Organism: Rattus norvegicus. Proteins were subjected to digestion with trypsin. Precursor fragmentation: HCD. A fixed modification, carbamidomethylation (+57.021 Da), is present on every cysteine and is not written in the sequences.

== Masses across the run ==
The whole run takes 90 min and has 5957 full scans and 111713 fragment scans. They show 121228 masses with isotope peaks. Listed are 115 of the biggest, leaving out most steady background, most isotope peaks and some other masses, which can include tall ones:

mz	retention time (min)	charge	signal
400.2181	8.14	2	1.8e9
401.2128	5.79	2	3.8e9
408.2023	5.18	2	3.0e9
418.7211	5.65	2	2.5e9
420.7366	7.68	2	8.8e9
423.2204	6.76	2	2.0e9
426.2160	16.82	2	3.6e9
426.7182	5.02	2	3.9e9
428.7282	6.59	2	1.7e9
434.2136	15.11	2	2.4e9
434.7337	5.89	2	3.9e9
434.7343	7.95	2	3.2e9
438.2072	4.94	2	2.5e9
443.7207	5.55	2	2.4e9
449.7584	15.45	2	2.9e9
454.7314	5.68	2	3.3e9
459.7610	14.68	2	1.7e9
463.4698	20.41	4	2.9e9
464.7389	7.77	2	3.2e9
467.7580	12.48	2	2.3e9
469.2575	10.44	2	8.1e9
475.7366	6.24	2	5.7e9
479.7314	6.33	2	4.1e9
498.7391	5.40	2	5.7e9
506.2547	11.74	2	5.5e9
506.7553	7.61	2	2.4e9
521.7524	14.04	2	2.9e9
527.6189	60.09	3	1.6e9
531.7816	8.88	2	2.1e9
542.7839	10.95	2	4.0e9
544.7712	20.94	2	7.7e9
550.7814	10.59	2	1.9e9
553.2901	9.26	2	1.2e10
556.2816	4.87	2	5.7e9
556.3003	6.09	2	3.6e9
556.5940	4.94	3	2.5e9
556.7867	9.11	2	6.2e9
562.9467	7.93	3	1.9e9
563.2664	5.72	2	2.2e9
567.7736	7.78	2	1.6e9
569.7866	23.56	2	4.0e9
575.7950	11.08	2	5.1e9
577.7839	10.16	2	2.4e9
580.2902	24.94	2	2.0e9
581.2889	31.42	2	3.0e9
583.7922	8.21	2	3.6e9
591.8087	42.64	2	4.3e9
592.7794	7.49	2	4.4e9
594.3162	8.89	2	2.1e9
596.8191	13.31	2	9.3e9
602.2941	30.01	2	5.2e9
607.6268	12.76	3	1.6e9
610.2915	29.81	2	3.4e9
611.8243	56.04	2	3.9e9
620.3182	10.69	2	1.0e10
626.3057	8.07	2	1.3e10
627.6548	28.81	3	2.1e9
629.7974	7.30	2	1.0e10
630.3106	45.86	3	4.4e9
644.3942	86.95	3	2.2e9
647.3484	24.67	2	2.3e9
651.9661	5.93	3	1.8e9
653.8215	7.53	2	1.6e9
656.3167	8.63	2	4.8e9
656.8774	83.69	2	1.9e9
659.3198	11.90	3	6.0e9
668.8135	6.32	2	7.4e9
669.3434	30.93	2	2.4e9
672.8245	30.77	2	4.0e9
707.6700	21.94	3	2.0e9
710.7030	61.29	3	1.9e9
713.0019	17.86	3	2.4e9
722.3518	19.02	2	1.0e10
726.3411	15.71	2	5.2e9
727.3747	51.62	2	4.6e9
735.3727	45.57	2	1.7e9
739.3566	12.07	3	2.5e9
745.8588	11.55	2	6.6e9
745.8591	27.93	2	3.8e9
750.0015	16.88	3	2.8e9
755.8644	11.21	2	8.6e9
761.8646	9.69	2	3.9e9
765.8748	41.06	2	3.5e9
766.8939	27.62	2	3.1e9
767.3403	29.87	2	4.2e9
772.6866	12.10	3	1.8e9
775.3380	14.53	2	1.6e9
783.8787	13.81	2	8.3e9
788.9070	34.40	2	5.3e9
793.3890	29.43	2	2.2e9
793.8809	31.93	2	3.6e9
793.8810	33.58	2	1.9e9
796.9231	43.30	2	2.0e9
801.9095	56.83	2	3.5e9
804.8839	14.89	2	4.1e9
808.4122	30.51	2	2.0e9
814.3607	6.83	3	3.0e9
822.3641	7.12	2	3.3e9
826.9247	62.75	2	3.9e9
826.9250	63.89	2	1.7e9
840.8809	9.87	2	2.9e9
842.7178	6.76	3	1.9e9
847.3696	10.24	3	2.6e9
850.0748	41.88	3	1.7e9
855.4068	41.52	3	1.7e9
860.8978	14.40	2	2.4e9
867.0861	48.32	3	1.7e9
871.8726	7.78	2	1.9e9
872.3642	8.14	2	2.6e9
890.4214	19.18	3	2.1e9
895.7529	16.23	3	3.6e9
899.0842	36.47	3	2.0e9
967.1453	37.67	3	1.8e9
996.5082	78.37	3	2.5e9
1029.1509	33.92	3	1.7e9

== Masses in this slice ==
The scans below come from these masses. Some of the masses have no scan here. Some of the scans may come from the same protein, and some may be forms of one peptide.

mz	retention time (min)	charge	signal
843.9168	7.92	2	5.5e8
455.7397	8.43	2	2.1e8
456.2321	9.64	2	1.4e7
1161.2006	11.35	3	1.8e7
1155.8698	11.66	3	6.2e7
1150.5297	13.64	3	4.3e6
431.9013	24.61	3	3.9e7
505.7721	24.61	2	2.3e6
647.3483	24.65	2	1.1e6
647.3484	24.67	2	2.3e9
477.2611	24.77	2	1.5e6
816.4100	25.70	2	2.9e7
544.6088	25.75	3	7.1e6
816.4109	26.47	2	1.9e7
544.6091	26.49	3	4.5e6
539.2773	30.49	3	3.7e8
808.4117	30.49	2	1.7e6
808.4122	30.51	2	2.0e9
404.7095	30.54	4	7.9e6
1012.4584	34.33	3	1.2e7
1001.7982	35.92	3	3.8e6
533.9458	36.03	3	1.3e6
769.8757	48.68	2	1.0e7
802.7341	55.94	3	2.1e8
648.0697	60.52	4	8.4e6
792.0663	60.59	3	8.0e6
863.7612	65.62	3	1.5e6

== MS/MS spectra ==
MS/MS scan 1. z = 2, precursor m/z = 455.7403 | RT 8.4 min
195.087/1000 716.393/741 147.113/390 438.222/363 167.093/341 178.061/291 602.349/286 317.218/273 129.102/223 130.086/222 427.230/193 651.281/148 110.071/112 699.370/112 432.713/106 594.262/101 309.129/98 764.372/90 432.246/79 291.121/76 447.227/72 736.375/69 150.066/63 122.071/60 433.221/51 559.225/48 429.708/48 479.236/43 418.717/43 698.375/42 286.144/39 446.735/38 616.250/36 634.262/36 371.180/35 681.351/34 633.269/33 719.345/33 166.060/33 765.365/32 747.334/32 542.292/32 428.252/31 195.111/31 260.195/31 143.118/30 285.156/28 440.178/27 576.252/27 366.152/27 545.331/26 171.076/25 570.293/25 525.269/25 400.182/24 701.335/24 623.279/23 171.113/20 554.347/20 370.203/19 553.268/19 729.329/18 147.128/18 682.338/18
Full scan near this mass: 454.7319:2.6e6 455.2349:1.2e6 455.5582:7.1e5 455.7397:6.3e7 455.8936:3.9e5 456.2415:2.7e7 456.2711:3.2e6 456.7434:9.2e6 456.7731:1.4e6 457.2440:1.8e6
Fragment ions: 147.113 = y1+ | 260.195 = y2+ | 317.218 = y3+ | 432.246 = y4+ | 545.331 = y5+ | 602.349 = y6+ | 716.393 = y7+ | 427.230 = y8++ | 195.087 = b2+ | 309.129 = b3+ | 366.152 = b4+ | 479.236 = b5+ | 594.262 = b6+ | 651.281 = b7+ | 764.372 = b8+ | 129.102 = y1-H2O+ | 130.086 = y1-NH3+ | 699.370 = y7-NH3+ | 418.717 = y8-NH3++ | 291.121 = b3-H2O+ | 576.252 = b6-H2O+ | 633.269 = b7-H2O+ | 634.262 = b7-NH3+ | 747.334 = b8-NH3+ | 167.093 = a2+ | 736.375 = a8+ | 446.735 = prec-H2O++ | 447.227 = prec-NH3++ | 143.118 = internal-GL-CO | 171.113 = internal-GL | 285.156 = internal-NGL | 400.182 = internal-NGLD | 110.071 = imm H
Candidates:
  GHNGLDGLK (99%)
From: Collagen alpha-2(I) chain (Col1a2, P02466)

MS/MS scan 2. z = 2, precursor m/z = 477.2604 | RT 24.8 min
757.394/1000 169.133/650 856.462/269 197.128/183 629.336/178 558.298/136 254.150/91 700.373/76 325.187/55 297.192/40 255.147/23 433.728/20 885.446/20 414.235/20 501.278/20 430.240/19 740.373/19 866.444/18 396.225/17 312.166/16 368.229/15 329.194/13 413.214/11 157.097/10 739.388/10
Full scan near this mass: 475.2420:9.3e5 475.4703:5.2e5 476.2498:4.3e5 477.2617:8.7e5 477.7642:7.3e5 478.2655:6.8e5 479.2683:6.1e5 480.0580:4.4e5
Fragment ions: 329.194 = y3+ | 430.240 = y4+ | 501.278 = y5+ | 558.298 = y6+ | 629.336 = y7+ | 700.373 = y8+ | 757.394 = y9+ | 856.462 = y10+ | 197.128 = b2+ | 254.150 = b3+ | 325.187 = b4+ | 396.225 = b5+ | 255.147 = y2-NH3+ | 312.166 = y3-NH3+ | 413.214 = y4-NH3+ | 739.388 = y9-H2O+ | 740.373 = y9-NH3+ | 169.133 = a2+ | 297.192 = a4+ | 368.229 = a5+ | 157.097 = internal-VG
Candidates:
  PVGAAGATGPR (99%)
From: Collagen alpha-2(I) chain (Col1a2, P02466)

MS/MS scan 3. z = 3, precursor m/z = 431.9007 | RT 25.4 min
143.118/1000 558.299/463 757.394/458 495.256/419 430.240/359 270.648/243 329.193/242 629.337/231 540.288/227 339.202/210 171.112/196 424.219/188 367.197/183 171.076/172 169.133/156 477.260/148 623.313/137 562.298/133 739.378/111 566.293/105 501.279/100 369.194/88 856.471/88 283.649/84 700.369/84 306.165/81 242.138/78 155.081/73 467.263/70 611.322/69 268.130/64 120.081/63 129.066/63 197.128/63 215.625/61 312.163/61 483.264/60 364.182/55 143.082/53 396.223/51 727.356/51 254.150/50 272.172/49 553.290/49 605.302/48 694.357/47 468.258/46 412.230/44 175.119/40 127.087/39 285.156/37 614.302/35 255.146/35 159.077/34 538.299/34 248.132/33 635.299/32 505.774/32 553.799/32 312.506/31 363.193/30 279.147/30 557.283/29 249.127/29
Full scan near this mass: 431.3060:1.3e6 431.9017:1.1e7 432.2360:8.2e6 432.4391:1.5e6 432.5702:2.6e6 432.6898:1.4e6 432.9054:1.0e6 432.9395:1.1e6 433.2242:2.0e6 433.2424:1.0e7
Compared with scan 2, the neutral mass is about 340.17 Da heavier. The peaks in common include scan 2's y3+, y4+, y5+, y6+, y7+, y8+, y9+ and y10+.
Fragment ions: 175.119 = y1+ | 272.172 = y2+ | 329.193 = y3+ | 430.240 = y4+ | 215.625 = y4++ | 501.279 = y5+ | 558.299 = y6+ | 629.337 = y7+ | 700.369 = y8+ | 757.394 = y9+ | 856.471 = y10+ | 477.260 = y11++ | 505.774 = y12++ | 562.298 = y13++ | 171.112 = b2+ | 255.146 = y2-NH3+ | 312.163 = y3-NH3+ | 412.230 = y4-H2O+ | 483.264 = y5-H2O+ | 242.138 = y5-H2O++ | 540.288 = y6-H2O+ | 270.648 = y6-H2O++ | 611.322 = y7-H2O+ | 306.165 = y7-H2O++ | 739.378 = y9-H2O+ | 468.258 = y11-H2O++ | 553.290 = y13-H2O++ | 143.118 = a2+ | 127.087 = internal-GP-CO | 129.066 = internal-GA | 143.082 = internal-AA | 155.081 = internal-GP | 159.077 = internal-TG | 169.133 = internal-PV-CO | 171.076 = internal-P(+15.99)G | 197.128 = internal-PV | 254.150 = internal-GPV | 268.130 = internal-P(+15.99)GP | 367.197 = internal-P(+15.99)GPV | 396.223 = internal-PVGAA | 424.219 = internal-P(+15.99)GPVG | 495.256 = internal-P(+15.99)GPVGA
Candidates:
  GIP(+15.99)GPVGAAGATGPR (90%)
From: Collagen alpha-2(I) chain (Col1a2, P02466)

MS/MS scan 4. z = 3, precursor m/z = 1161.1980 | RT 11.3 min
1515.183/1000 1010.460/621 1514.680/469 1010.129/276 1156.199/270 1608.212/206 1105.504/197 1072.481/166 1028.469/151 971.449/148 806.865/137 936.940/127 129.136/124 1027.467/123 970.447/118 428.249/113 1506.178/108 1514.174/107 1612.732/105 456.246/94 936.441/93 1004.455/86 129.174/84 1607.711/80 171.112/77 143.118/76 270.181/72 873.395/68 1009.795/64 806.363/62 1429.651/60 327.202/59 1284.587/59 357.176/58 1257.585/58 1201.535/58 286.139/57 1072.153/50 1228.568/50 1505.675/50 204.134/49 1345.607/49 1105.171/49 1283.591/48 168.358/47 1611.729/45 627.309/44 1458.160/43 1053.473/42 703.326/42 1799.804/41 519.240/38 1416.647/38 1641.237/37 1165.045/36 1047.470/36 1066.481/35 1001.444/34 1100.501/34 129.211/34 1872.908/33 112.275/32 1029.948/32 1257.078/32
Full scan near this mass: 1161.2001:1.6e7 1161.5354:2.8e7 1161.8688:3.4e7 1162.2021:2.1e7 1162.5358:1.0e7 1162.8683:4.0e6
Fragment ions: nothing assigned
Candidates: unknown

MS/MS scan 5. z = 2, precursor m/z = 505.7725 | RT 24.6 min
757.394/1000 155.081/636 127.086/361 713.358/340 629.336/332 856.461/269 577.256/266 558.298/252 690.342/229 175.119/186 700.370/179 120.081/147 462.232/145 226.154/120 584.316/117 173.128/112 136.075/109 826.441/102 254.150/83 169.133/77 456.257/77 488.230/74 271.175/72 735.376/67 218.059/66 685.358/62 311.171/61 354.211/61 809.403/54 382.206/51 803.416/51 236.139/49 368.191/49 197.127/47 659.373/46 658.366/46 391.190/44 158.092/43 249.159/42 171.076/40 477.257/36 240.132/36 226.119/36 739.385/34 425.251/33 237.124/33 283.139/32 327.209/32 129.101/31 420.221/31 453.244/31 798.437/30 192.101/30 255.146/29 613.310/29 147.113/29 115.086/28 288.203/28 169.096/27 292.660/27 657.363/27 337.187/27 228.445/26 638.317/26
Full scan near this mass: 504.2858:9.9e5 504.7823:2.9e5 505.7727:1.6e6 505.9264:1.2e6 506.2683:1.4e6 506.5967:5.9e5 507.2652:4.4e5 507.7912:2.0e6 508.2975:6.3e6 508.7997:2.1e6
Compared with scan 2, the neutral mass is about 57.02 Da heavier. Shared peaks include scan 2's y6+, y7+, y8+, y9+ and y10+. Moved by the same mass: that scan's b2+ to 254.150 (b3+ here), b3+ to 311.171 (b4+ here), b4+ to 382.206 (b5+ here), b5+ to 453.244 (b6+ here).
Fragment ions: 175.119 = y1+ | 558.298 = y6+ | 629.336 = y7+ | 700.370 = y8+ | 757.394 = y9+ | 856.461 = y10+ | 477.257 = y11++ | 155.081 = b2+ | 254.150 = b3+ | 311.171 = b4+ | 382.206 = b5+ | 453.244 = b6+ | 158.092 = y1-NH3+ | 255.146 = y2-NH3+ | 420.221 = y10-NH3++ | 236.139 = b3-H2O+ | 127.086 = a2+ | 226.154 = a3+ | 354.211 = a5+ | 425.251 = a6+ | 169.133 = internal-PV-CO | 197.127 = internal-PV
Candidates:
  GPVGAAGATGPR (99%)
From: Collagen alpha-2(I) chain (Col1a2, P02466)

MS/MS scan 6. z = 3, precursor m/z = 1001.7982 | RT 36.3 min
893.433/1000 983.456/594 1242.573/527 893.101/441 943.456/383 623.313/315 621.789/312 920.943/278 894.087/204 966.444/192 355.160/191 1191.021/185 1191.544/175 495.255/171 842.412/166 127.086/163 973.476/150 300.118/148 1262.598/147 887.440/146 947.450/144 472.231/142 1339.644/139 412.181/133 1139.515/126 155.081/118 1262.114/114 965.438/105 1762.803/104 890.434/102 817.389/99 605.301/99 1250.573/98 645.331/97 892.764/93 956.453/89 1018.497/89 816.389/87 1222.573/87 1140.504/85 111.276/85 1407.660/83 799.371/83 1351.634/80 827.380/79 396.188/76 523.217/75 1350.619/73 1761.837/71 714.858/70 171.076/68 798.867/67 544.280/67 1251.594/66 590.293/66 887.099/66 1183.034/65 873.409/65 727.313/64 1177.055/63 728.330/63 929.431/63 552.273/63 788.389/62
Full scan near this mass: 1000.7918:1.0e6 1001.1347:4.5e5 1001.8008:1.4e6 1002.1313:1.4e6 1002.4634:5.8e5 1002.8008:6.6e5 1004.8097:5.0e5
Fragment ions: 544.280 = y6+ | 645.331 = y7+ | 943.456 = y10+ | 472.231 = y10++ | 1242.573 = y13+ | 621.789 = y13++ | 798.867 = y17++ | 827.380 = y18++ | 1191.021 = y25++ | 155.081 = b2+ | 396.188 = b5+ | 495.255 = b6+ | 552.273 = b7+ | 623.313 = b8+ | 890.434 = b11+ | 1018.497 = b12+ | 1222.573 = b14+ | 1350.619 = b15+ | 1407.660 = b16+ | 1761.837 = b20+ | 605.301 = b8-H2O+ | 127.086 = a2+ | 300.118 = internal-GEP(+15.99) | 355.160 = internal-PAGE | 799.371 = y17++ isotope
Candidates:
  GPP(+15.99)GAVGAP(+15.99)GPQGFQGPAGEP(+15.99)GEP(+15.99)GQTGPAGSR (30%)
From: Collagen alpha-2(I) chain (Col1a2, P02466), if the peptide is right

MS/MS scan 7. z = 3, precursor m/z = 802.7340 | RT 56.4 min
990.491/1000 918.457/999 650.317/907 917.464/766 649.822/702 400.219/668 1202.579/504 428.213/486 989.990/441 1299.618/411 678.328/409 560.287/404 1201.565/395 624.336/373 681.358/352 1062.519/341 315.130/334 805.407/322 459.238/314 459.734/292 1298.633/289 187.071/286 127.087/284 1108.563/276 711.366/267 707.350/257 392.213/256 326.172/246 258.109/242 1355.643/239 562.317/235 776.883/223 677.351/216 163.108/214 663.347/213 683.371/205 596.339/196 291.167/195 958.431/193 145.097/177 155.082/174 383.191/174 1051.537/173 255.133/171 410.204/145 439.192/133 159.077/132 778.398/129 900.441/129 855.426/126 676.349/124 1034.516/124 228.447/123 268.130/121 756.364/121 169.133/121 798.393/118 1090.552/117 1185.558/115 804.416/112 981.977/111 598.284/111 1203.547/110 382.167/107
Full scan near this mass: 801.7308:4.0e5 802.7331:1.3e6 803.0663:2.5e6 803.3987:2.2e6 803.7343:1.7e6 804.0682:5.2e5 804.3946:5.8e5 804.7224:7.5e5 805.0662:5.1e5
Fragment ions: nothing assigned
Candidates: unidentified

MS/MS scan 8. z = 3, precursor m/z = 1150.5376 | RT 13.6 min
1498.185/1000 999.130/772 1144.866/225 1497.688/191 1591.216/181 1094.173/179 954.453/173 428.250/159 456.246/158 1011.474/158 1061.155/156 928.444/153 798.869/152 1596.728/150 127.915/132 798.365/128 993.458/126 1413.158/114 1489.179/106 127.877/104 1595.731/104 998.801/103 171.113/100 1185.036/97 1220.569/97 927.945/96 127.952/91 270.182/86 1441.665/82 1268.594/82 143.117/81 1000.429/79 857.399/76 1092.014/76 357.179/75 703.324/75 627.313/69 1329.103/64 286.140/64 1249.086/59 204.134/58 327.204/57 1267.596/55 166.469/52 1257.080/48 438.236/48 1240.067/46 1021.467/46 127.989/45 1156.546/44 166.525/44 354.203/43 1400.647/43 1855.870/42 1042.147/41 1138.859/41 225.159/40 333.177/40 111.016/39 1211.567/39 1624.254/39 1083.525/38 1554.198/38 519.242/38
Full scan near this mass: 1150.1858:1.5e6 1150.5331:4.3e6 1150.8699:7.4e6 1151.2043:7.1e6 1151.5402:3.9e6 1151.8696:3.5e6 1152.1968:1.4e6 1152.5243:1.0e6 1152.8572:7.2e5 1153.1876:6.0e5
Fragment ions: 204.134 = y2+ | 333.177 = y3+ | 519.242 = y5+ | 703.324 = y7+ | 857.399 = y9+ | 1011.474 = y11+ | 1267.596 = y14+ | 1595.731 = y18+ | 798.365 = y18++ | 1497.688 = y33++ | 171.113 = b2+ | 270.182 = b3+ | 327.204 = b4+ | 456.246 = b5+ | 954.453 = b11+ | 927.945 = b20++ | 1092.014 = b24++ | 993.458 = y11-H2O+ | 1489.179 = y33-NH3++ | 438.236 = b5-H2O+ | 1211.567 = b27-NH3++ | 1240.067 = b28-NH3++ | 143.117 = a2+ | 428.250 = a5+ | 1144.866 = prec-NH3+++ | 286.140 = internal-VGE | 798.869 = y18++ isotope | 928.444 = b20++ isotope | 1268.594 = y14+ isotope | 1596.728 = y18+ isotope
Candidates:
  GLVGEP(+15.99)GP(+15.99)AGSKGETGNKGEP(+15.99)GSAGAQGPPGPSGEEGK (35%)
From: Collagen alpha-2(I) chain (Col1a2, P02466), if the peptide is right

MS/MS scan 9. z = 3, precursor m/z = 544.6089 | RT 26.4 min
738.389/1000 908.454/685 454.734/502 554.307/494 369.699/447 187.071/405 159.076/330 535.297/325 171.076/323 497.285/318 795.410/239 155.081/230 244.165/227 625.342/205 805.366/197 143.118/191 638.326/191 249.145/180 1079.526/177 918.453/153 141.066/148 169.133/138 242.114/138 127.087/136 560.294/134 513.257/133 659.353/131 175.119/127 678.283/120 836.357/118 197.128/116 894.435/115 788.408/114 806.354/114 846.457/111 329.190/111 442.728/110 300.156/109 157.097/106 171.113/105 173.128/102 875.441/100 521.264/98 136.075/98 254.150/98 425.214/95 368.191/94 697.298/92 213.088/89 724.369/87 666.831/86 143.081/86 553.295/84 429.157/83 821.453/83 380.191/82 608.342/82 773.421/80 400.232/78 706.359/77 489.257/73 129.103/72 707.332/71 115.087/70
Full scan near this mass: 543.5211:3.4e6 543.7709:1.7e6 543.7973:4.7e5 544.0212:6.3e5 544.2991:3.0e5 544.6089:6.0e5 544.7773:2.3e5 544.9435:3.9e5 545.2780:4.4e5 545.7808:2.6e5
Fragment ions: 175.119 = y1+ | 329.190 = y3+ | 400.232 = y4+ | 497.285 = y5+ | 249.145 = y5++ | 554.307 = y6+ | 625.342 = y7+ | 738.389 = y8+ | 369.699 = y8++ | 795.410 = y9+ | 908.454 = y10+ | 454.734 = y10++ | 1079.526 = y12+ | 638.326 = y14++ | 666.831 = y15++ | 187.071 = b2+ | 300.156 = b3+ | 553.295 = b6+ | 724.369 = b8+ | 894.435 = b10+ | 706.359 = b8-H2O+ | 707.332 = b8-NH3+ | 159.076 = a2+ | 127.087 = internal-GP-CO | 129.103 = internal-VG-CO | 143.081 = internal-P(+15.99)G-CO | 143.118 = internal-LG-CO | 155.081 = internal-GP | 157.097 = internal-VG | 169.133 = internal-PV-CO | 171.076 = internal-P(+15.99)G | 171.113 = internal-LG | 197.128 = internal-PV | 242.114 = internal-GP(+15.99)A | 254.150 = internal-GPV | 368.191 = internal-PVGN
Candidates:
  GELGPVGNP(+15.99)GP(+15.99)AGPAGPR (90%)
From: Collagen alpha-2(I) chain (Col1a2, P02466)

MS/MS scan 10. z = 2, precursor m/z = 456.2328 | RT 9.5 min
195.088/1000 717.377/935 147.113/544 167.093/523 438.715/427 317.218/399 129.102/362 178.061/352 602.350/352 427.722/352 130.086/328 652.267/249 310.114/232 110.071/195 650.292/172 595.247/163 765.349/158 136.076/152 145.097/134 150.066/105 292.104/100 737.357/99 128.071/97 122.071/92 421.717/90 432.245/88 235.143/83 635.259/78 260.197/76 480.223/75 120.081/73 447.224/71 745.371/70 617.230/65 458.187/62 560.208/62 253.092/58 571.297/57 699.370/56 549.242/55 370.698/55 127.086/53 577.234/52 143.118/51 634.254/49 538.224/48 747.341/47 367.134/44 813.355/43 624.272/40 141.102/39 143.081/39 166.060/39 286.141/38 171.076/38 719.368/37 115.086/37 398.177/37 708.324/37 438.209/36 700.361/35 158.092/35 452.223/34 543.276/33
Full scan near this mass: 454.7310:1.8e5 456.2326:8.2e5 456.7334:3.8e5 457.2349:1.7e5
Relative to scan 1, this peptide measures about 0.99 Da heavier. Shared peaks include scan 1's b2+, y1+, y2+, y3+, y4+ and y6+. Shifted by that mass: that scan's b3+ to 310.114, b4+ to 367.134, b5+ to 480.223, b6+ to 595.247, b7+ to 652.267.
Fragment ions: 147.113 = y1+ | 260.197 = y2+ | 317.218 = y3+ | 432.245 = y4+ | 602.350 = y6+ | 717.377 = y7+ | 427.722 = y8++ | 195.088 = b2+ | 310.114 = b3+ | 367.134 = b4+ | 480.223 = b5+ | 595.247 = b6+ | 652.267 = b7+ | 765.349 = b8+ | 129.102 = y1-H2O+ | 130.086 = y1-NH3+ | 699.370 = y7-H2O+ | 292.104 = b3-H2O+ | 577.234 = b6-H2O+ | 634.254 = b7-H2O+ | 747.341 = b8-H2O+ | 167.093 = a2+ | 452.223 = a5+ | 624.272 = a7+ | 737.357 = a8+ | 447.224 = prec-H2O++ | 253.092 = internal-HN(+0.98) | 286.141 = internal-N(+0.98)GL | 110.071 = imm H
Candidates:
  GHN(+0.98)GLDGLK (99%)
From: Collagen alpha-2(I) chain (Col1a2, P02466)

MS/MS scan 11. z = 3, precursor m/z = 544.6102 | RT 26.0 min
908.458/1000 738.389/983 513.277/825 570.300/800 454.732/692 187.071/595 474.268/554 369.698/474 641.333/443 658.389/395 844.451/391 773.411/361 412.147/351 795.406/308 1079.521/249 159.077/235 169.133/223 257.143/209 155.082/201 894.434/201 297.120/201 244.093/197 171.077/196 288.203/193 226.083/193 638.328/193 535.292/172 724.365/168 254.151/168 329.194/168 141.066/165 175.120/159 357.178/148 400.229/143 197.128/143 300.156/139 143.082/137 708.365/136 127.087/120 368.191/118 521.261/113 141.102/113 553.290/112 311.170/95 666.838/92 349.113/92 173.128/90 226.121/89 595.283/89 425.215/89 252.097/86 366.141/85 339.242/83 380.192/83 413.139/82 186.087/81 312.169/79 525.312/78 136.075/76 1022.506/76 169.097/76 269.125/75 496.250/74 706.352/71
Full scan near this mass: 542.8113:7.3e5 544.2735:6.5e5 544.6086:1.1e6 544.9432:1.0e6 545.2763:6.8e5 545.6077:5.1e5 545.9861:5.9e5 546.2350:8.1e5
Same precursor as scan 9 and at about the same time. A modification may sit on another residue here, which would move the fragments between the two sites. Shared peaks include scan 9's y8+, y8++, y9+, y10+, y10++, y12+, y14++ and y15++.
Fragment ions: 175.120 = y1+ | 329.194 = y3+ | 400.229 = y4+ | 513.277 = y5+ | 257.143 = y5++ | 570.300 = y6+ | 641.333 = y7+ | 738.389 = y8+ | 369.698 = y8++ | 795.406 = y9+ | 908.458 = y10+ | 454.732 = y10++ | 1022.506 = y11+ | 1079.521 = y12+ | 638.328 = y14++ | 666.838 = y15++ | 187.071 = b2+ | 300.156 = b3+ | 357.178 = b4+ | 553.290 = b6+ | 724.365 = b8+ | 894.434 = b10+ | 312.169 = y3-NH3+ | 496.250 = y5-NH3+ | 535.292 = b6-H2O+ | 706.352 = b8-H2O+ | 159.077 = a2+ | 127.087 = internal-GP-CO | 141.102 = internal-PA-CO | 143.082 = internal-P(+15.99)G-CO | 155.082 = internal-GP | 169.097 = internal-PA | 169.133 = internal-PV-CO | 171.077 = internal-P(+15.99)G | 197.128 = internal-PV | 226.121 = internal-GPA | 254.151 = internal-GPV | 311.170 = internal-GPVG | 368.191 = internal-PVGN
Candidates:
  GELGPVGNP(+15.99)GPAGP(+15.99)AGPR (90%)
From: Collagen alpha-2(I) chain (Col1a2, P02466)

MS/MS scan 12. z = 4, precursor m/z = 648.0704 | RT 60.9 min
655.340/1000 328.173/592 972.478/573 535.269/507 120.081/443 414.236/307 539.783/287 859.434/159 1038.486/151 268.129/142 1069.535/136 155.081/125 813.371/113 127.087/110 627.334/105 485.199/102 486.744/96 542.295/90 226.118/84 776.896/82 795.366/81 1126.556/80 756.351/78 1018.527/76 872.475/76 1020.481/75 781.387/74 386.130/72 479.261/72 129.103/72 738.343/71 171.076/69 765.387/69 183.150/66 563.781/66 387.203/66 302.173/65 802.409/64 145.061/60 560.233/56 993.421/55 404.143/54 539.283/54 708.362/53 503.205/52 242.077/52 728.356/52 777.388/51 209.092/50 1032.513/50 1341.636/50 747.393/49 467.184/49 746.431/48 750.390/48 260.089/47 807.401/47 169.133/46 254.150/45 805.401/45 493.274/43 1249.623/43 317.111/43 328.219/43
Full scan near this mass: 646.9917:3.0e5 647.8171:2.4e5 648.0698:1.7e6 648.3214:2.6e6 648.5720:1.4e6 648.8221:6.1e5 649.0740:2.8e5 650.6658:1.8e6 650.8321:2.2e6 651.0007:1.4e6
Fragment ions: 414.236 = y4+ | 542.295 = y6+ | 655.340 = y7+ | 328.173 = y7++ | 802.409 = y8+ | 859.434 = y9+ | 972.478 = y10+ | 486.744 = y10++ | 1069.535 = y11+ | 535.269 = y11++ | 1126.556 = y12+ | 563.781 = y12++ | 1341.636 = y15+ | 145.061 = b2+ | 260.089 = b3+ | 317.111 = b4+ | 404.143 = b5+ | 503.205 = b6+ | 560.233 = b7+ | 756.351 = b9+ | 813.371 = b10+ | 1038.486 = b13+ | 129.103 = y1-H2O+ | 242.077 = b3-H2O+ | 386.130 = b5-H2O+ | 485.199 = b6-H2O+ | 738.343 = b9-H2O+ | 795.366 = b10-H2O+ | 1020.481 = b13-H2O+ | 728.356 = a9+ | 127.087 = internal-GP-CO | 155.081 = internal-GP | 171.076 = internal-P(+15.99)G | 226.118 = internal-GPA | 254.150 = internal-VGP | 268.129 = internal-GPP(+15.99) | 479.261 = internal-PVGPAG | 120.081 = imm F
Candidates:
  GSDGSVGPVGPAGPIGSAGPP(+15.99)GFP(+15.99)GAP(+15.99)GPK (70%)
From: Collagen alpha-2(I) chain (Col1a2, P02466), if the peptide is right

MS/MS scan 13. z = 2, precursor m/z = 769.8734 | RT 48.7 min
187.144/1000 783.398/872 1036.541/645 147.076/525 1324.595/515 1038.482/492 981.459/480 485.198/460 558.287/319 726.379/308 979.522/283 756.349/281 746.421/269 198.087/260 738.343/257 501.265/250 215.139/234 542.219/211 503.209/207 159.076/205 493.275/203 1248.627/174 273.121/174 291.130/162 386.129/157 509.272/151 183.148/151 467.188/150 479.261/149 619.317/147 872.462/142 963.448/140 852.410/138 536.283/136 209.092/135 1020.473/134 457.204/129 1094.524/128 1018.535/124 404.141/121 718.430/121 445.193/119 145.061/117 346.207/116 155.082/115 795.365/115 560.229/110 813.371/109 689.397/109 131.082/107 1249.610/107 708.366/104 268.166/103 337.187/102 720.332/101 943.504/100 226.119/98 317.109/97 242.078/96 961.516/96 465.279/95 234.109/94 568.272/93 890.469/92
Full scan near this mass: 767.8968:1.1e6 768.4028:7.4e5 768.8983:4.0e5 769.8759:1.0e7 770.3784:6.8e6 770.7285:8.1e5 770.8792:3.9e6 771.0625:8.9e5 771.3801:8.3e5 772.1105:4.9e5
Fragment ions: 147.076 = y2+ | 234.109 = y3+ | 291.130 = y4+ | 501.265 = y6+ | 558.287 = y7+ | 726.379 = y9+ | 783.398 = y10+ | 979.522 = y12+ | 1036.541 = y13+ | 145.061 = b2+ | 317.109 = b4+ | 404.141 = b5+ | 503.209 = b6+ | 560.229 = b7+ | 756.349 = b9+ | 813.371 = b10+ | 981.459 = b12+ | 1038.482 = b13+ | 1248.627 = b15+ | 273.121 = y4-H2O+ | 708.366 = y9-H2O+ | 961.516 = y12-H2O+ | 1018.535 = y13-H2O+ | 242.078 = b3-H2O+ | 386.129 = b5-H2O+ | 485.198 = b6-H2O+ | 542.219 = b7-H2O+ | 738.343 = b9-H2O+ | 795.365 = b10-H2O+ | 963.448 = b12-H2O+ | 1020.473 = b13-H2O+ | 131.082 = internal-SA-CO | 155.082 = internal-GP | 159.076 = internal-SA | 226.119 = internal-GPA | 268.166 = internal-GPI | 479.261 = internal-PVGPAG | 493.275 = internal-PAGPIG
Candidates:
  GSDGSVGPVGPAGPIGSAG (99%)
From: Collagen alpha-2(I) chain (Col1a2, P02466)

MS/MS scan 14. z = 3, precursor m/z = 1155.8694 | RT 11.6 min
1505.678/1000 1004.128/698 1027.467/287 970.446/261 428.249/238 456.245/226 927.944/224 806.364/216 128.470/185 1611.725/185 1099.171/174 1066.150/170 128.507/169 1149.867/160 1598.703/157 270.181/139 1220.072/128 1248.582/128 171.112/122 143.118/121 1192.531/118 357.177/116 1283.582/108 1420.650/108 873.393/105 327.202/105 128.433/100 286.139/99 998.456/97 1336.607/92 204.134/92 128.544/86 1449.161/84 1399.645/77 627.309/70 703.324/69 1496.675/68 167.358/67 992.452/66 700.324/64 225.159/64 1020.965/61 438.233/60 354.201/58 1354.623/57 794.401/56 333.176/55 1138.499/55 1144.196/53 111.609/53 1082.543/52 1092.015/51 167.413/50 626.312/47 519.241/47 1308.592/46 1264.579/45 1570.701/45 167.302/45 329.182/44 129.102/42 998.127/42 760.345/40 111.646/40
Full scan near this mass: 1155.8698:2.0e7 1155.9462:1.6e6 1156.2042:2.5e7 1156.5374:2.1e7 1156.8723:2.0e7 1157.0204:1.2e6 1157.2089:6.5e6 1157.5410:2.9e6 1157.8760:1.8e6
Fragment ions: 204.134 = y2+ | 333.176 = y3+ | 519.241 = y5+ | 703.324 = y7+ | 760.345 = y8+ | 873.393 = y9+ | 970.446 = y10+ | 1027.467 = y11+ | 1283.582 = y14+ | 1354.623 = y15+ | 1611.725 = y18+ | 806.364 = y18++ | 1192.531 = y26++ | 1420.650 = y31++ | 1449.161 = y32++ | 1505.678 = y33++ | 1598.703 = y35++ | 1066.150 = y35+++ | 1099.171 = y36+++ | 171.112 = b2+ | 270.181 = b3+ | 327.202 = b4+ | 456.245 = b5+ | 626.312 = b7+ | 1082.543 = b12+ | 927.944 = b20++ | 1092.015 = b24++ | 1220.072 = b27++ | 1248.582 = b28++ | 129.102 = y1-H2O+ | 1138.499 = y12-NH3+ | 1336.607 = y15-H2O+ | 1496.675 = y33-H2O++ | 438.233 = b5-H2O+ | 143.118 = a2+ | 428.249 = a5+ | 1149.867 = prec-H2O+++ | 286.139 = internal-VGE
Candidates:
  GLVGEP(+15.99)GP(+15.99)AGSKGETGNKGEP(+15.99)GSAGAQGPP(+15.99)GPSGEEGK (40%)
From: Collagen alpha-2(I) chain (Col1a2, P02466), if the peptide is right

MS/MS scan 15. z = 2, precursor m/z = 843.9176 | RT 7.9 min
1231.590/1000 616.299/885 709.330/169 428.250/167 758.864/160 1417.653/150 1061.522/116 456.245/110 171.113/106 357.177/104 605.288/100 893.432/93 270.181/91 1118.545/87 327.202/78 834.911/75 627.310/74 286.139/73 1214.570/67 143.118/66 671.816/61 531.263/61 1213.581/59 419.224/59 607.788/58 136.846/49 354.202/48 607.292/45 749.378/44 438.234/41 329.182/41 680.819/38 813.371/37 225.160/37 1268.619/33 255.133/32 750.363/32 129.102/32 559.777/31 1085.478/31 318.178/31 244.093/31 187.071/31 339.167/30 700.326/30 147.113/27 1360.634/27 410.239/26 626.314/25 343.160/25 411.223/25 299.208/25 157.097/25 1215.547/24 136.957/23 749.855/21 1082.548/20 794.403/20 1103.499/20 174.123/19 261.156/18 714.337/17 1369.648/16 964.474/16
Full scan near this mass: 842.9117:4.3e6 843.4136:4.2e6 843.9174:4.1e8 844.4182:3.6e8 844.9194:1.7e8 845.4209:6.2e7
Fragment ions: nothing assigned
Candidates: unidentified

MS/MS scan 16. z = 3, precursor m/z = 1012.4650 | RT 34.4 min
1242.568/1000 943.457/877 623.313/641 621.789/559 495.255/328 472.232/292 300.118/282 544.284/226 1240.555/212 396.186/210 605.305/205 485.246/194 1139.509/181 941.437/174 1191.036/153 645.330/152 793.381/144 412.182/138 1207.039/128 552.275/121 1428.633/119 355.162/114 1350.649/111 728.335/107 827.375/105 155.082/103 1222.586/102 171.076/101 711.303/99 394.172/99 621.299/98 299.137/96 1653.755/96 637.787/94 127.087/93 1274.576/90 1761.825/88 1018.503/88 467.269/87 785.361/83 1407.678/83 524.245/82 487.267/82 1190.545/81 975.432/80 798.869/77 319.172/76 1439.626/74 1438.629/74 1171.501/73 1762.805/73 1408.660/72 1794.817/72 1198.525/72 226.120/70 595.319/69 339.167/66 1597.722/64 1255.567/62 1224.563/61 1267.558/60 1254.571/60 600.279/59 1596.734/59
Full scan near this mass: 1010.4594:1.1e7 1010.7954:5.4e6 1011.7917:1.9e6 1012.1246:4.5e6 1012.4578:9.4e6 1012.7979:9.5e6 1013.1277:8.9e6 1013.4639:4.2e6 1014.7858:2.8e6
Fragment ions: nothing assigned
Candidates: unassigned

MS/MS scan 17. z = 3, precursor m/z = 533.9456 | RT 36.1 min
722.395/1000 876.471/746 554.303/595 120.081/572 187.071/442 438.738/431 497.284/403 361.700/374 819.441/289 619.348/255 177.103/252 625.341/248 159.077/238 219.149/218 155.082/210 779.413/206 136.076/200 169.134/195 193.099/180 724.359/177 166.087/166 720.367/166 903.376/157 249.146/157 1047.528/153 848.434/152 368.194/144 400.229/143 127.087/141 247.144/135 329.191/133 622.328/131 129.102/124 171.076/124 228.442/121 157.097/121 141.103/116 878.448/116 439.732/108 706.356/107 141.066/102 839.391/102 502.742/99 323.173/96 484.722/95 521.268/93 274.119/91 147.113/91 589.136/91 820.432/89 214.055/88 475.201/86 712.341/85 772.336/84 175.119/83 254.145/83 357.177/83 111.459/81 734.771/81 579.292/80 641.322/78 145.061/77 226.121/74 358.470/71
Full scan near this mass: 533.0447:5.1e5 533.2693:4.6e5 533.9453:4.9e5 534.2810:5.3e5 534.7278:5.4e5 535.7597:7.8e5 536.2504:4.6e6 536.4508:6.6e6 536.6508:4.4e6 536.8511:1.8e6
Relative to scan 9, this peptide measures about 31.99 Da lighter. The peaks in common include that scan's b8+, y1+, y3+, y4+, y5+, y5++, y6+ and y7+. Shifted by that mass, divided by the ion's charge: scan 9's y10+ to 876.471, y10++ to 438.738, y12+ to 1047.528, y14++ to 622.328.
Fragment ions: 175.119 = y1+ | 329.191 = y3+ | 400.229 = y4+ | 497.284 = y5+ | 249.146 = y5++ | 554.303 = y6+ | 625.341 = y7+ | 722.395 = y8+ | 361.700 = y8++ | 779.413 = y9+ | 876.471 = y10+ | 438.738 = y10++ | 1047.528 = y12+ | 622.328 = y14++ | 187.071 = b2+ | 357.177 = b4+ | 724.359 = b8+ | 878.448 = b10+ | 706.356 = b8-H2O+ | 159.077 = a2+ | 127.087 = internal-GP-CO | 129.102 = internal-VG-CO | 155.082 = internal-GP | 157.097 = internal-VG | 226.121 = internal-GPA | 323.173 = internal-PGPA | 368.194 = internal-PVGN
Candidates:
  GELGPVGNPGPAGPAGPR (99%)
From: Collagen alpha-2(I) chain (Col1a2, P02466)

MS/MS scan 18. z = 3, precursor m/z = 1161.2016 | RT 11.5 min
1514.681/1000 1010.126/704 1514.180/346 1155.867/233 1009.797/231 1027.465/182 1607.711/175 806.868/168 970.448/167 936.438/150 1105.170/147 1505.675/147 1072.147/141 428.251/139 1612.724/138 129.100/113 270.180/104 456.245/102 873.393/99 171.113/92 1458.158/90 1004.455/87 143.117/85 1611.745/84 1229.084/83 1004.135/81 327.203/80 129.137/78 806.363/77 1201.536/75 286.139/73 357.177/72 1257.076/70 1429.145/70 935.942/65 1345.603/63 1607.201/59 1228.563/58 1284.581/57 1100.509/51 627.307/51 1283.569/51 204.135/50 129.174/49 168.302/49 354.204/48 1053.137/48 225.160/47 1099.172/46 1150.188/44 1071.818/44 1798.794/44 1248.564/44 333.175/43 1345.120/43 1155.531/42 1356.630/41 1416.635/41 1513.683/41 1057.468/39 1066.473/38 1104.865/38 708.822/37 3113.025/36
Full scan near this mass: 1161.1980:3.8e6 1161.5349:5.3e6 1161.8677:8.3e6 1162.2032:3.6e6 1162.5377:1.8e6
Fragment ions: nothing assigned
Candidates: not identified

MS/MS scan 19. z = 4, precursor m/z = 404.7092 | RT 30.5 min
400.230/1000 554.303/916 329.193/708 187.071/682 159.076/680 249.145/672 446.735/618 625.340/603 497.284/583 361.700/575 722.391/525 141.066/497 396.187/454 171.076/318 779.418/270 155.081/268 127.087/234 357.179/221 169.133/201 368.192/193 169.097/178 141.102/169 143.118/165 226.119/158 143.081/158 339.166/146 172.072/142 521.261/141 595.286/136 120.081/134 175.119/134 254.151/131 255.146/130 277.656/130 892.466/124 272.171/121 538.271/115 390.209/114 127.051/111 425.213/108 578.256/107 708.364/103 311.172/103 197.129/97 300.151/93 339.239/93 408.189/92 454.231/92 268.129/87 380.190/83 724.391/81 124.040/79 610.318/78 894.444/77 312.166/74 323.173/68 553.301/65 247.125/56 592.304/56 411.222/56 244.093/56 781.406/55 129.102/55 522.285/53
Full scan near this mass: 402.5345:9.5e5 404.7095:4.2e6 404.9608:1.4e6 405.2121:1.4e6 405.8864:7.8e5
Against scan 9, this peptide measures about 16.00 Da lighter. Shared peaks include scan 9's b10+, y1+, y3+, y4+, y5+, y5++, y6+ and y7+. Shifted by that mass, divided by the ion's charge: that scan's y8+ to 722.391, y8++ to 361.700, y9+ to 779.418, y10+ to 892.466, y10++ to 446.735.
Fragment ions: 175.119 = y1+ | 272.171 = y2+ | 329.193 = y3+ | 400.230 = y4+ | 497.284 = y5+ | 249.145 = y5++ | 554.303 = y6+ | 277.656 = y6++ | 625.340 = y7+ | 722.391 = y8+ | 361.700 = y8++ | 779.418 = y9+ | 390.209 = y9++ | 892.466 = y10+ | 446.735 = y10++ | 187.071 = b2+ | 300.151 = b3+ | 357.179 = b4+ | 454.231 = b5+ | 553.301 = b6+ | 610.318 = b7+ | 894.444 = b10+ | 255.146 = y2-NH3+ | 312.166 = y3-NH3+ | 339.166 = b4-H2O+ | 592.304 = b7-H2O+ | 159.076 = a2+ | 127.087 = internal-GP-CO | 141.102 = internal-PA-CO | 143.081 = internal-P(+15.99)G-CO | 155.081 = internal-GP | 169.097 = internal-PA | 169.133 = internal-PV-CO | 171.076 = internal-P(+15.99)G | 172.072 = internal-GN | 197.129 = internal-PV | 226.119 = internal-GPA | 254.151 = internal-GPV | 268.129 = internal-P(+15.99)GP | 311.172 = internal-GPVG | 323.173 = internal-PAGP | 368.192 = internal-PVGN | 396.187 = internal-P(+15.99)GPAG
Candidates:
  GELGPVGNP(+15.99)GPAGPAGPR (90%)
From: Collagen alpha-2(I) chain (Col1a2, P02466)

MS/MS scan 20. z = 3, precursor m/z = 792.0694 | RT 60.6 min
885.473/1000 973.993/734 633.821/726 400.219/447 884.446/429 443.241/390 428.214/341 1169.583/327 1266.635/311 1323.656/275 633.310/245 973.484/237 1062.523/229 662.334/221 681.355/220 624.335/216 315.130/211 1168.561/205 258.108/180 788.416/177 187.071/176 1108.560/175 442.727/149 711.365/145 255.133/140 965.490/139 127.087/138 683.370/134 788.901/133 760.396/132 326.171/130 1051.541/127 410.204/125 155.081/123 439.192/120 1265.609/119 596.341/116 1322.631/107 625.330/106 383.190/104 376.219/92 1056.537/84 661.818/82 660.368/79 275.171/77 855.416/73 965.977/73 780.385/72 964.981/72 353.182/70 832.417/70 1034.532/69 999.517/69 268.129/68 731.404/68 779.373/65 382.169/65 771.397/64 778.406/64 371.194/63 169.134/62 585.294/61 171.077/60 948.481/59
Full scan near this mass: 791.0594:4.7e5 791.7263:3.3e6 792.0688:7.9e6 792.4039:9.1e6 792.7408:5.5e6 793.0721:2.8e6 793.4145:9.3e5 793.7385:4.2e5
Fragment ions: 275.171 = y3+ | 376.219 = y4+ | 660.368 = y7+ | 731.404 = y8+ | 788.416 = y9+ | 885.473 = y10+ | 443.241 = y10++ | 999.517 = y11+ | 1056.537 = y12+ | 1169.583 = y13+ | 585.294 = y13++ | 1266.635 = y14+ | 633.821 = y14++ | 1323.656 = y15+ | 662.334 = y15++ | 760.396 = y17++ | 788.901 = y18++ | 832.417 = y19++ | 973.993 = y22++ | 187.071 = b2+ | 258.108 = b3+ | 315.130 = b4+ | 428.214 = b5+ | 711.365 = b8+ | 855.416 = b10+ | 1051.541 = b12+ | 1108.560 = b13+ | 771.397 = y9-NH3+ | 964.981 = y22-H2O++ | 965.490 = y22-NH3++ | 410.204 = b5-H2O+ | 780.385 = b9-H2O+ | 400.219 = a5+ | 683.370 = a8+ | 127.087 = internal-GP-CO | 155.081 = internal-GP | 171.077 = internal-P(+15.99)G | 268.129 = internal-GPP(+15.99) | 371.194 = internal-EAGL | 382.169 = internal-PP(+15.99)GN | 439.192 = internal-P(+15.99)GNPG
Candidates:
  GEAGLP(+15.99)GLSGPVGPP(+15.99)GNPGANGLTGAK (70%)
From: Collagen alpha-2(I) chain (Col1a2, P02466), if the peptide is right

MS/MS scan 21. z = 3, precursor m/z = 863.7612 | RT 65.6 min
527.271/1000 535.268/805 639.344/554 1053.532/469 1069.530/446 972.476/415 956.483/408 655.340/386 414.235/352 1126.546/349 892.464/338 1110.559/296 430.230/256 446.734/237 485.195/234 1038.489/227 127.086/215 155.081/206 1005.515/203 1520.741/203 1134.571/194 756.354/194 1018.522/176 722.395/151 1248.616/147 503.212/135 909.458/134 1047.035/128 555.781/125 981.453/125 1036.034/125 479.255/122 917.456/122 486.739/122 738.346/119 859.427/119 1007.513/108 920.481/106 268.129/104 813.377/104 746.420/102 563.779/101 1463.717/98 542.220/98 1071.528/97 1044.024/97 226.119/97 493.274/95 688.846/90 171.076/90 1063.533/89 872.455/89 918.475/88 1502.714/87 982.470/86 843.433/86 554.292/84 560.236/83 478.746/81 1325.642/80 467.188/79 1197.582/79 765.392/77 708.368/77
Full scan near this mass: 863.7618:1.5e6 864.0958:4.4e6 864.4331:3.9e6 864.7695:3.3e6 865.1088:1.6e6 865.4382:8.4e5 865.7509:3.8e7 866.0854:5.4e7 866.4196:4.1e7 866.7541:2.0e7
Fragment ions: 414.235 = y4+ | 655.340 = y7+ | 859.427 = y9+ | 972.476 = y10+ | 486.739 = y10++ | 1069.530 = y11+ | 535.268 = y11++ | 1126.546 = y12+ | 563.779 = y12++ | 1197.582 = y13+ | 917.456 = y21++ | 1044.024 = y24++ | 503.212 = b6+ | 560.236 = b7+ | 756.354 = b9+ | 813.377 = b10+ | 981.453 = b12+ | 1038.489 = b13+ | 1248.616 = b15+ | 1463.717 = b18+ | 1520.741 = b19+ | 485.195 = b6-H2O+ | 542.220 = b7-H2O+ | 738.346 = b9-H2O+ | 1502.714 = b19-H2O+ | 127.086 = internal-GP-CO | 155.081 = internal-GP | 171.076 = internal-P(+15.99)G | 226.119 = internal-GPA | 268.129 = internal-GPP(+15.99) | 493.274 = internal-PAGPIG
Candidates:
  GSDGSVGPVGPAGPIGSAGPP(+15.99)GFP(+15.99)GAP(+15.99)GPK (30%)
From: Collagen alpha-2(I) chain (Col1a2, P02466), if the peptide is right

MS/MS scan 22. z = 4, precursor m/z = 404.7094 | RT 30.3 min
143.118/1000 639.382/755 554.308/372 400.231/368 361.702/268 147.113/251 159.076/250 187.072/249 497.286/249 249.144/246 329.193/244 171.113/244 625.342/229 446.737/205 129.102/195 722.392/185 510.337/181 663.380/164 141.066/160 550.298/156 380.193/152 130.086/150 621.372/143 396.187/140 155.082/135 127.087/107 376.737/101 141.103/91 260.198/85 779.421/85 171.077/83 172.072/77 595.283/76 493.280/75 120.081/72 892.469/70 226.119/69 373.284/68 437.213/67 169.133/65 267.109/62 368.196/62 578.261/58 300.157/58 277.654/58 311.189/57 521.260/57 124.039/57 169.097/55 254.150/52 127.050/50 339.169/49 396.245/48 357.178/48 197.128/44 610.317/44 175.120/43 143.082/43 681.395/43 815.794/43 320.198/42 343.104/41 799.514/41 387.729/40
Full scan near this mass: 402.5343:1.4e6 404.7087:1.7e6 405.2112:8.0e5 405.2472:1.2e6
The same precursor as scan 19 and at about the same time. Recurring here: that scan's y6+, y6++, y7+, y8+, y8++, y9+, y10+ and y10++.
Fragment ions: 175.120 = y1+ | 329.193 = y3+ | 400.231 = y4+ | 497.286 = y5+ | 249.144 = y5++ | 554.308 = y6+ | 277.654 = y6++ | 625.342 = y7+ | 722.392 = y8+ | 361.702 = y8++ | 779.421 = y9+ | 892.469 = y10+ | 446.737 = y10++ | 187.072 = b2+ | 300.157 = b3+ | 357.178 = b4+ | 610.317 = b7+ | 339.169 = b4-H2O+ | 159.076 = a2+ | 226.119 = internal-GPA | 254.150 = internal-GPV | 368.196 = internal-PVGN | 396.187 = internal-P(+15.99)GPAG
Candidates:
  GELGPVGNP(+15.99)GPAGPAGPR (90%)
From: Collagen alpha-2(I) chain (Col1a2, P02466)

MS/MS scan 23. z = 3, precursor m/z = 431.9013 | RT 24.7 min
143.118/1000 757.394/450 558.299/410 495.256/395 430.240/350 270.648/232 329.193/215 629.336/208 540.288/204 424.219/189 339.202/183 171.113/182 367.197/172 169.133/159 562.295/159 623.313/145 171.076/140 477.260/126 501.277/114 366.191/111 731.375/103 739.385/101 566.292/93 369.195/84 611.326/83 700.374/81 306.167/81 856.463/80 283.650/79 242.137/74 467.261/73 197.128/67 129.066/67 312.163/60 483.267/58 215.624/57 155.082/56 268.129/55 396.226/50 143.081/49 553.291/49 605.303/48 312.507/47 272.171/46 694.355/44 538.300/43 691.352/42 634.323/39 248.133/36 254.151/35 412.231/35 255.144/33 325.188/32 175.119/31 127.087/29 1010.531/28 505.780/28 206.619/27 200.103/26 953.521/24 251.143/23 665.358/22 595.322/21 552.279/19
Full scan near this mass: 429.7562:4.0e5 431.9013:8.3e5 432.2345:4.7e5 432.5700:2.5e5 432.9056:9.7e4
The same precursor as scan 3. Recurring here: scan 3's y5+, y6+, y7+, y8+, y9+, y10+, y11++ and y13++.
Fragment ions: 175.119 = y1+ | 272.171 = y2+ | 329.193 = y3+ | 430.240 = y4+ | 215.624 = y4++ | 501.277 = y5+ | 251.143 = y5++ | 558.299 = y6+ | 629.336 = y7+ | 700.374 = y8+ | 757.394 = y9+ | 856.463 = y10+ | 953.521 = y11+ | 477.260 = y11++ | 1010.531 = y12+ | 562.295 = y13++ | 171.113 = b2+ | 665.358 = b8+ | 255.144 = y2-NH3+ | 312.163 = y3-NH3+ | 412.231 = y4-H2O+ | 206.619 = y4-H2O++ | 483.267 = y5-H2O+ | 242.137 = y5-H2O++ | 540.288 = y6-H2O+ | 270.648 = y6-H2O++ | 611.326 = y7-H2O+ | 306.167 = y7-H2O++ | 739.385 = y9-H2O+ | 553.291 = y13-H2O++ | 143.118 = a2+ | 127.087 = internal-GP-CO | 129.066 = internal-GA | 143.081 = internal-AA | 155.082 = internal-GP | 169.133 = internal-PV-CO | 171.076 = internal-P(+15.99)G | 197.128 = internal-PV | 200.103 = internal-GAA | 254.151 = internal-GPV | 268.129 = internal-P(+15.99)GP | 325.188 = internal-PVGA | 367.197 = internal-P(+15.99)GPV | 396.226 = internal-PVGAA | 424.219 = internal-P(+15.99)GPVG | 495.256 = internal-P(+15.99)GPVGA
Candidates:
  GIP(+15.99)GPVGAAGATGPR (90%)
From: Collagen alpha-2(I) chain (Col1a2, P02466)

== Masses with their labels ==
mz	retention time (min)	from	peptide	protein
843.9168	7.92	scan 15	not assigned	-
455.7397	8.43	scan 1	GHNGLDGLK	Col1a2
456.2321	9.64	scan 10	GHN(+0.98)GLDGLK	Col1a2
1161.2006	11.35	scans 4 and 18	not assigned	-
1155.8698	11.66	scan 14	GLVGEP(+15.99)GP(+15.99)AGSKGETGNKGEP(+15.99)GSAGAQGPP(+15.99)GPSGEEGK (only a guess)	Col1a2, if the peptide is right
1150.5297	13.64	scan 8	GLVGEP(+15.99)GP(+15.99)AGSKGETGNKGEP(+15.99)GSAGAQGPPGPSGEEGK (only a guess)	Col1a2, if the peptide is right
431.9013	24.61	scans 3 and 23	GIP(+15.99)GPVGAAGATGPR	Col1a2
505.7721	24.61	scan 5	GPVGAAGATGPR	Col1a2
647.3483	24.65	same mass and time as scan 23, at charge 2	GIP(+15.99)GPVGAAGATGPR	Col1a2
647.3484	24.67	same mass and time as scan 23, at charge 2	GIP(+15.99)GPVGAAGATGPR	Col1a2
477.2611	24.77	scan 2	PVGAAGATGPR	Col1a2
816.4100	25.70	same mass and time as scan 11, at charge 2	GELGPVGNP(+15.99)GPAGP(+15.99)AGPR	Col1a2
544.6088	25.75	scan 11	GELGPVGNP(+15.99)GPAGP(+15.99)AGPR	Col1a2
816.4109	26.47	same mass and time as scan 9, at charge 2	GELGPVGNP(+15.99)GP(+15.99)AGPAGPR	Col1a2
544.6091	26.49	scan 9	GELGPVGNP(+15.99)GP(+15.99)AGPAGPR	Col1a2
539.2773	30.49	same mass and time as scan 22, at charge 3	GELGPVGNP(+15.99)GPAGPAGPR	Col1a2
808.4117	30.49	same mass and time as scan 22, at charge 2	GELGPVGNP(+15.99)GPAGPAGPR	Col1a2
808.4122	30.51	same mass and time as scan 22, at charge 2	GELGPVGNP(+15.99)GPAGPAGPR	Col1a2
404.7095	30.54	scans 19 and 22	GELGPVGNP(+15.99)GPAGPAGPR	Col1a2
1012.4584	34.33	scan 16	not assigned	-
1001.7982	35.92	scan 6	GPP(+15.99)GAVGAP(+15.99)GPQGFQGPAGEP(+15.99)GEP(+15.99)GQTGPAGSR (only a guess)	Col1a2, if the peptide is right
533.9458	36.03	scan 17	GELGPVGNPGPAGPAGPR	Col1a2
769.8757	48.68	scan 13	GSDGSVGPVGPAGPIGSAG	Col1a2
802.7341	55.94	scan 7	not assigned	-
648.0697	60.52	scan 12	GSDGSVGPVGPAGPIGSAGPP(+15.99)GFP(+15.99)GAP(+15.99)GPK (uncertain)	Col1a2, if the peptide is right
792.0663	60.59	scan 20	GEAGLP(+15.99)GLSGPVGPP(+15.99)GNPGANGLTGAK (uncertain)	Col1a2, if the peptide is right
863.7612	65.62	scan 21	GSDGSVGPVGPAGPIGSAGPP(+15.99)GFP(+15.99)GAP(+15.99)GPK (only a guess)	Col1a2, if the peptide is right

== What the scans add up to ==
- Scans 1, 2, 3, 5, 9, 10, 11, 13, 17, 19, 22 and 23: 6 peptides of Collagen alpha-2(I) chain (Col1a2, P02466). These scans cover residues 187-195, 241-259, 271-288 and 334-348 of its 1372 residues. Scans 6, 8, 12, 14, 20 and 21 may belong here too.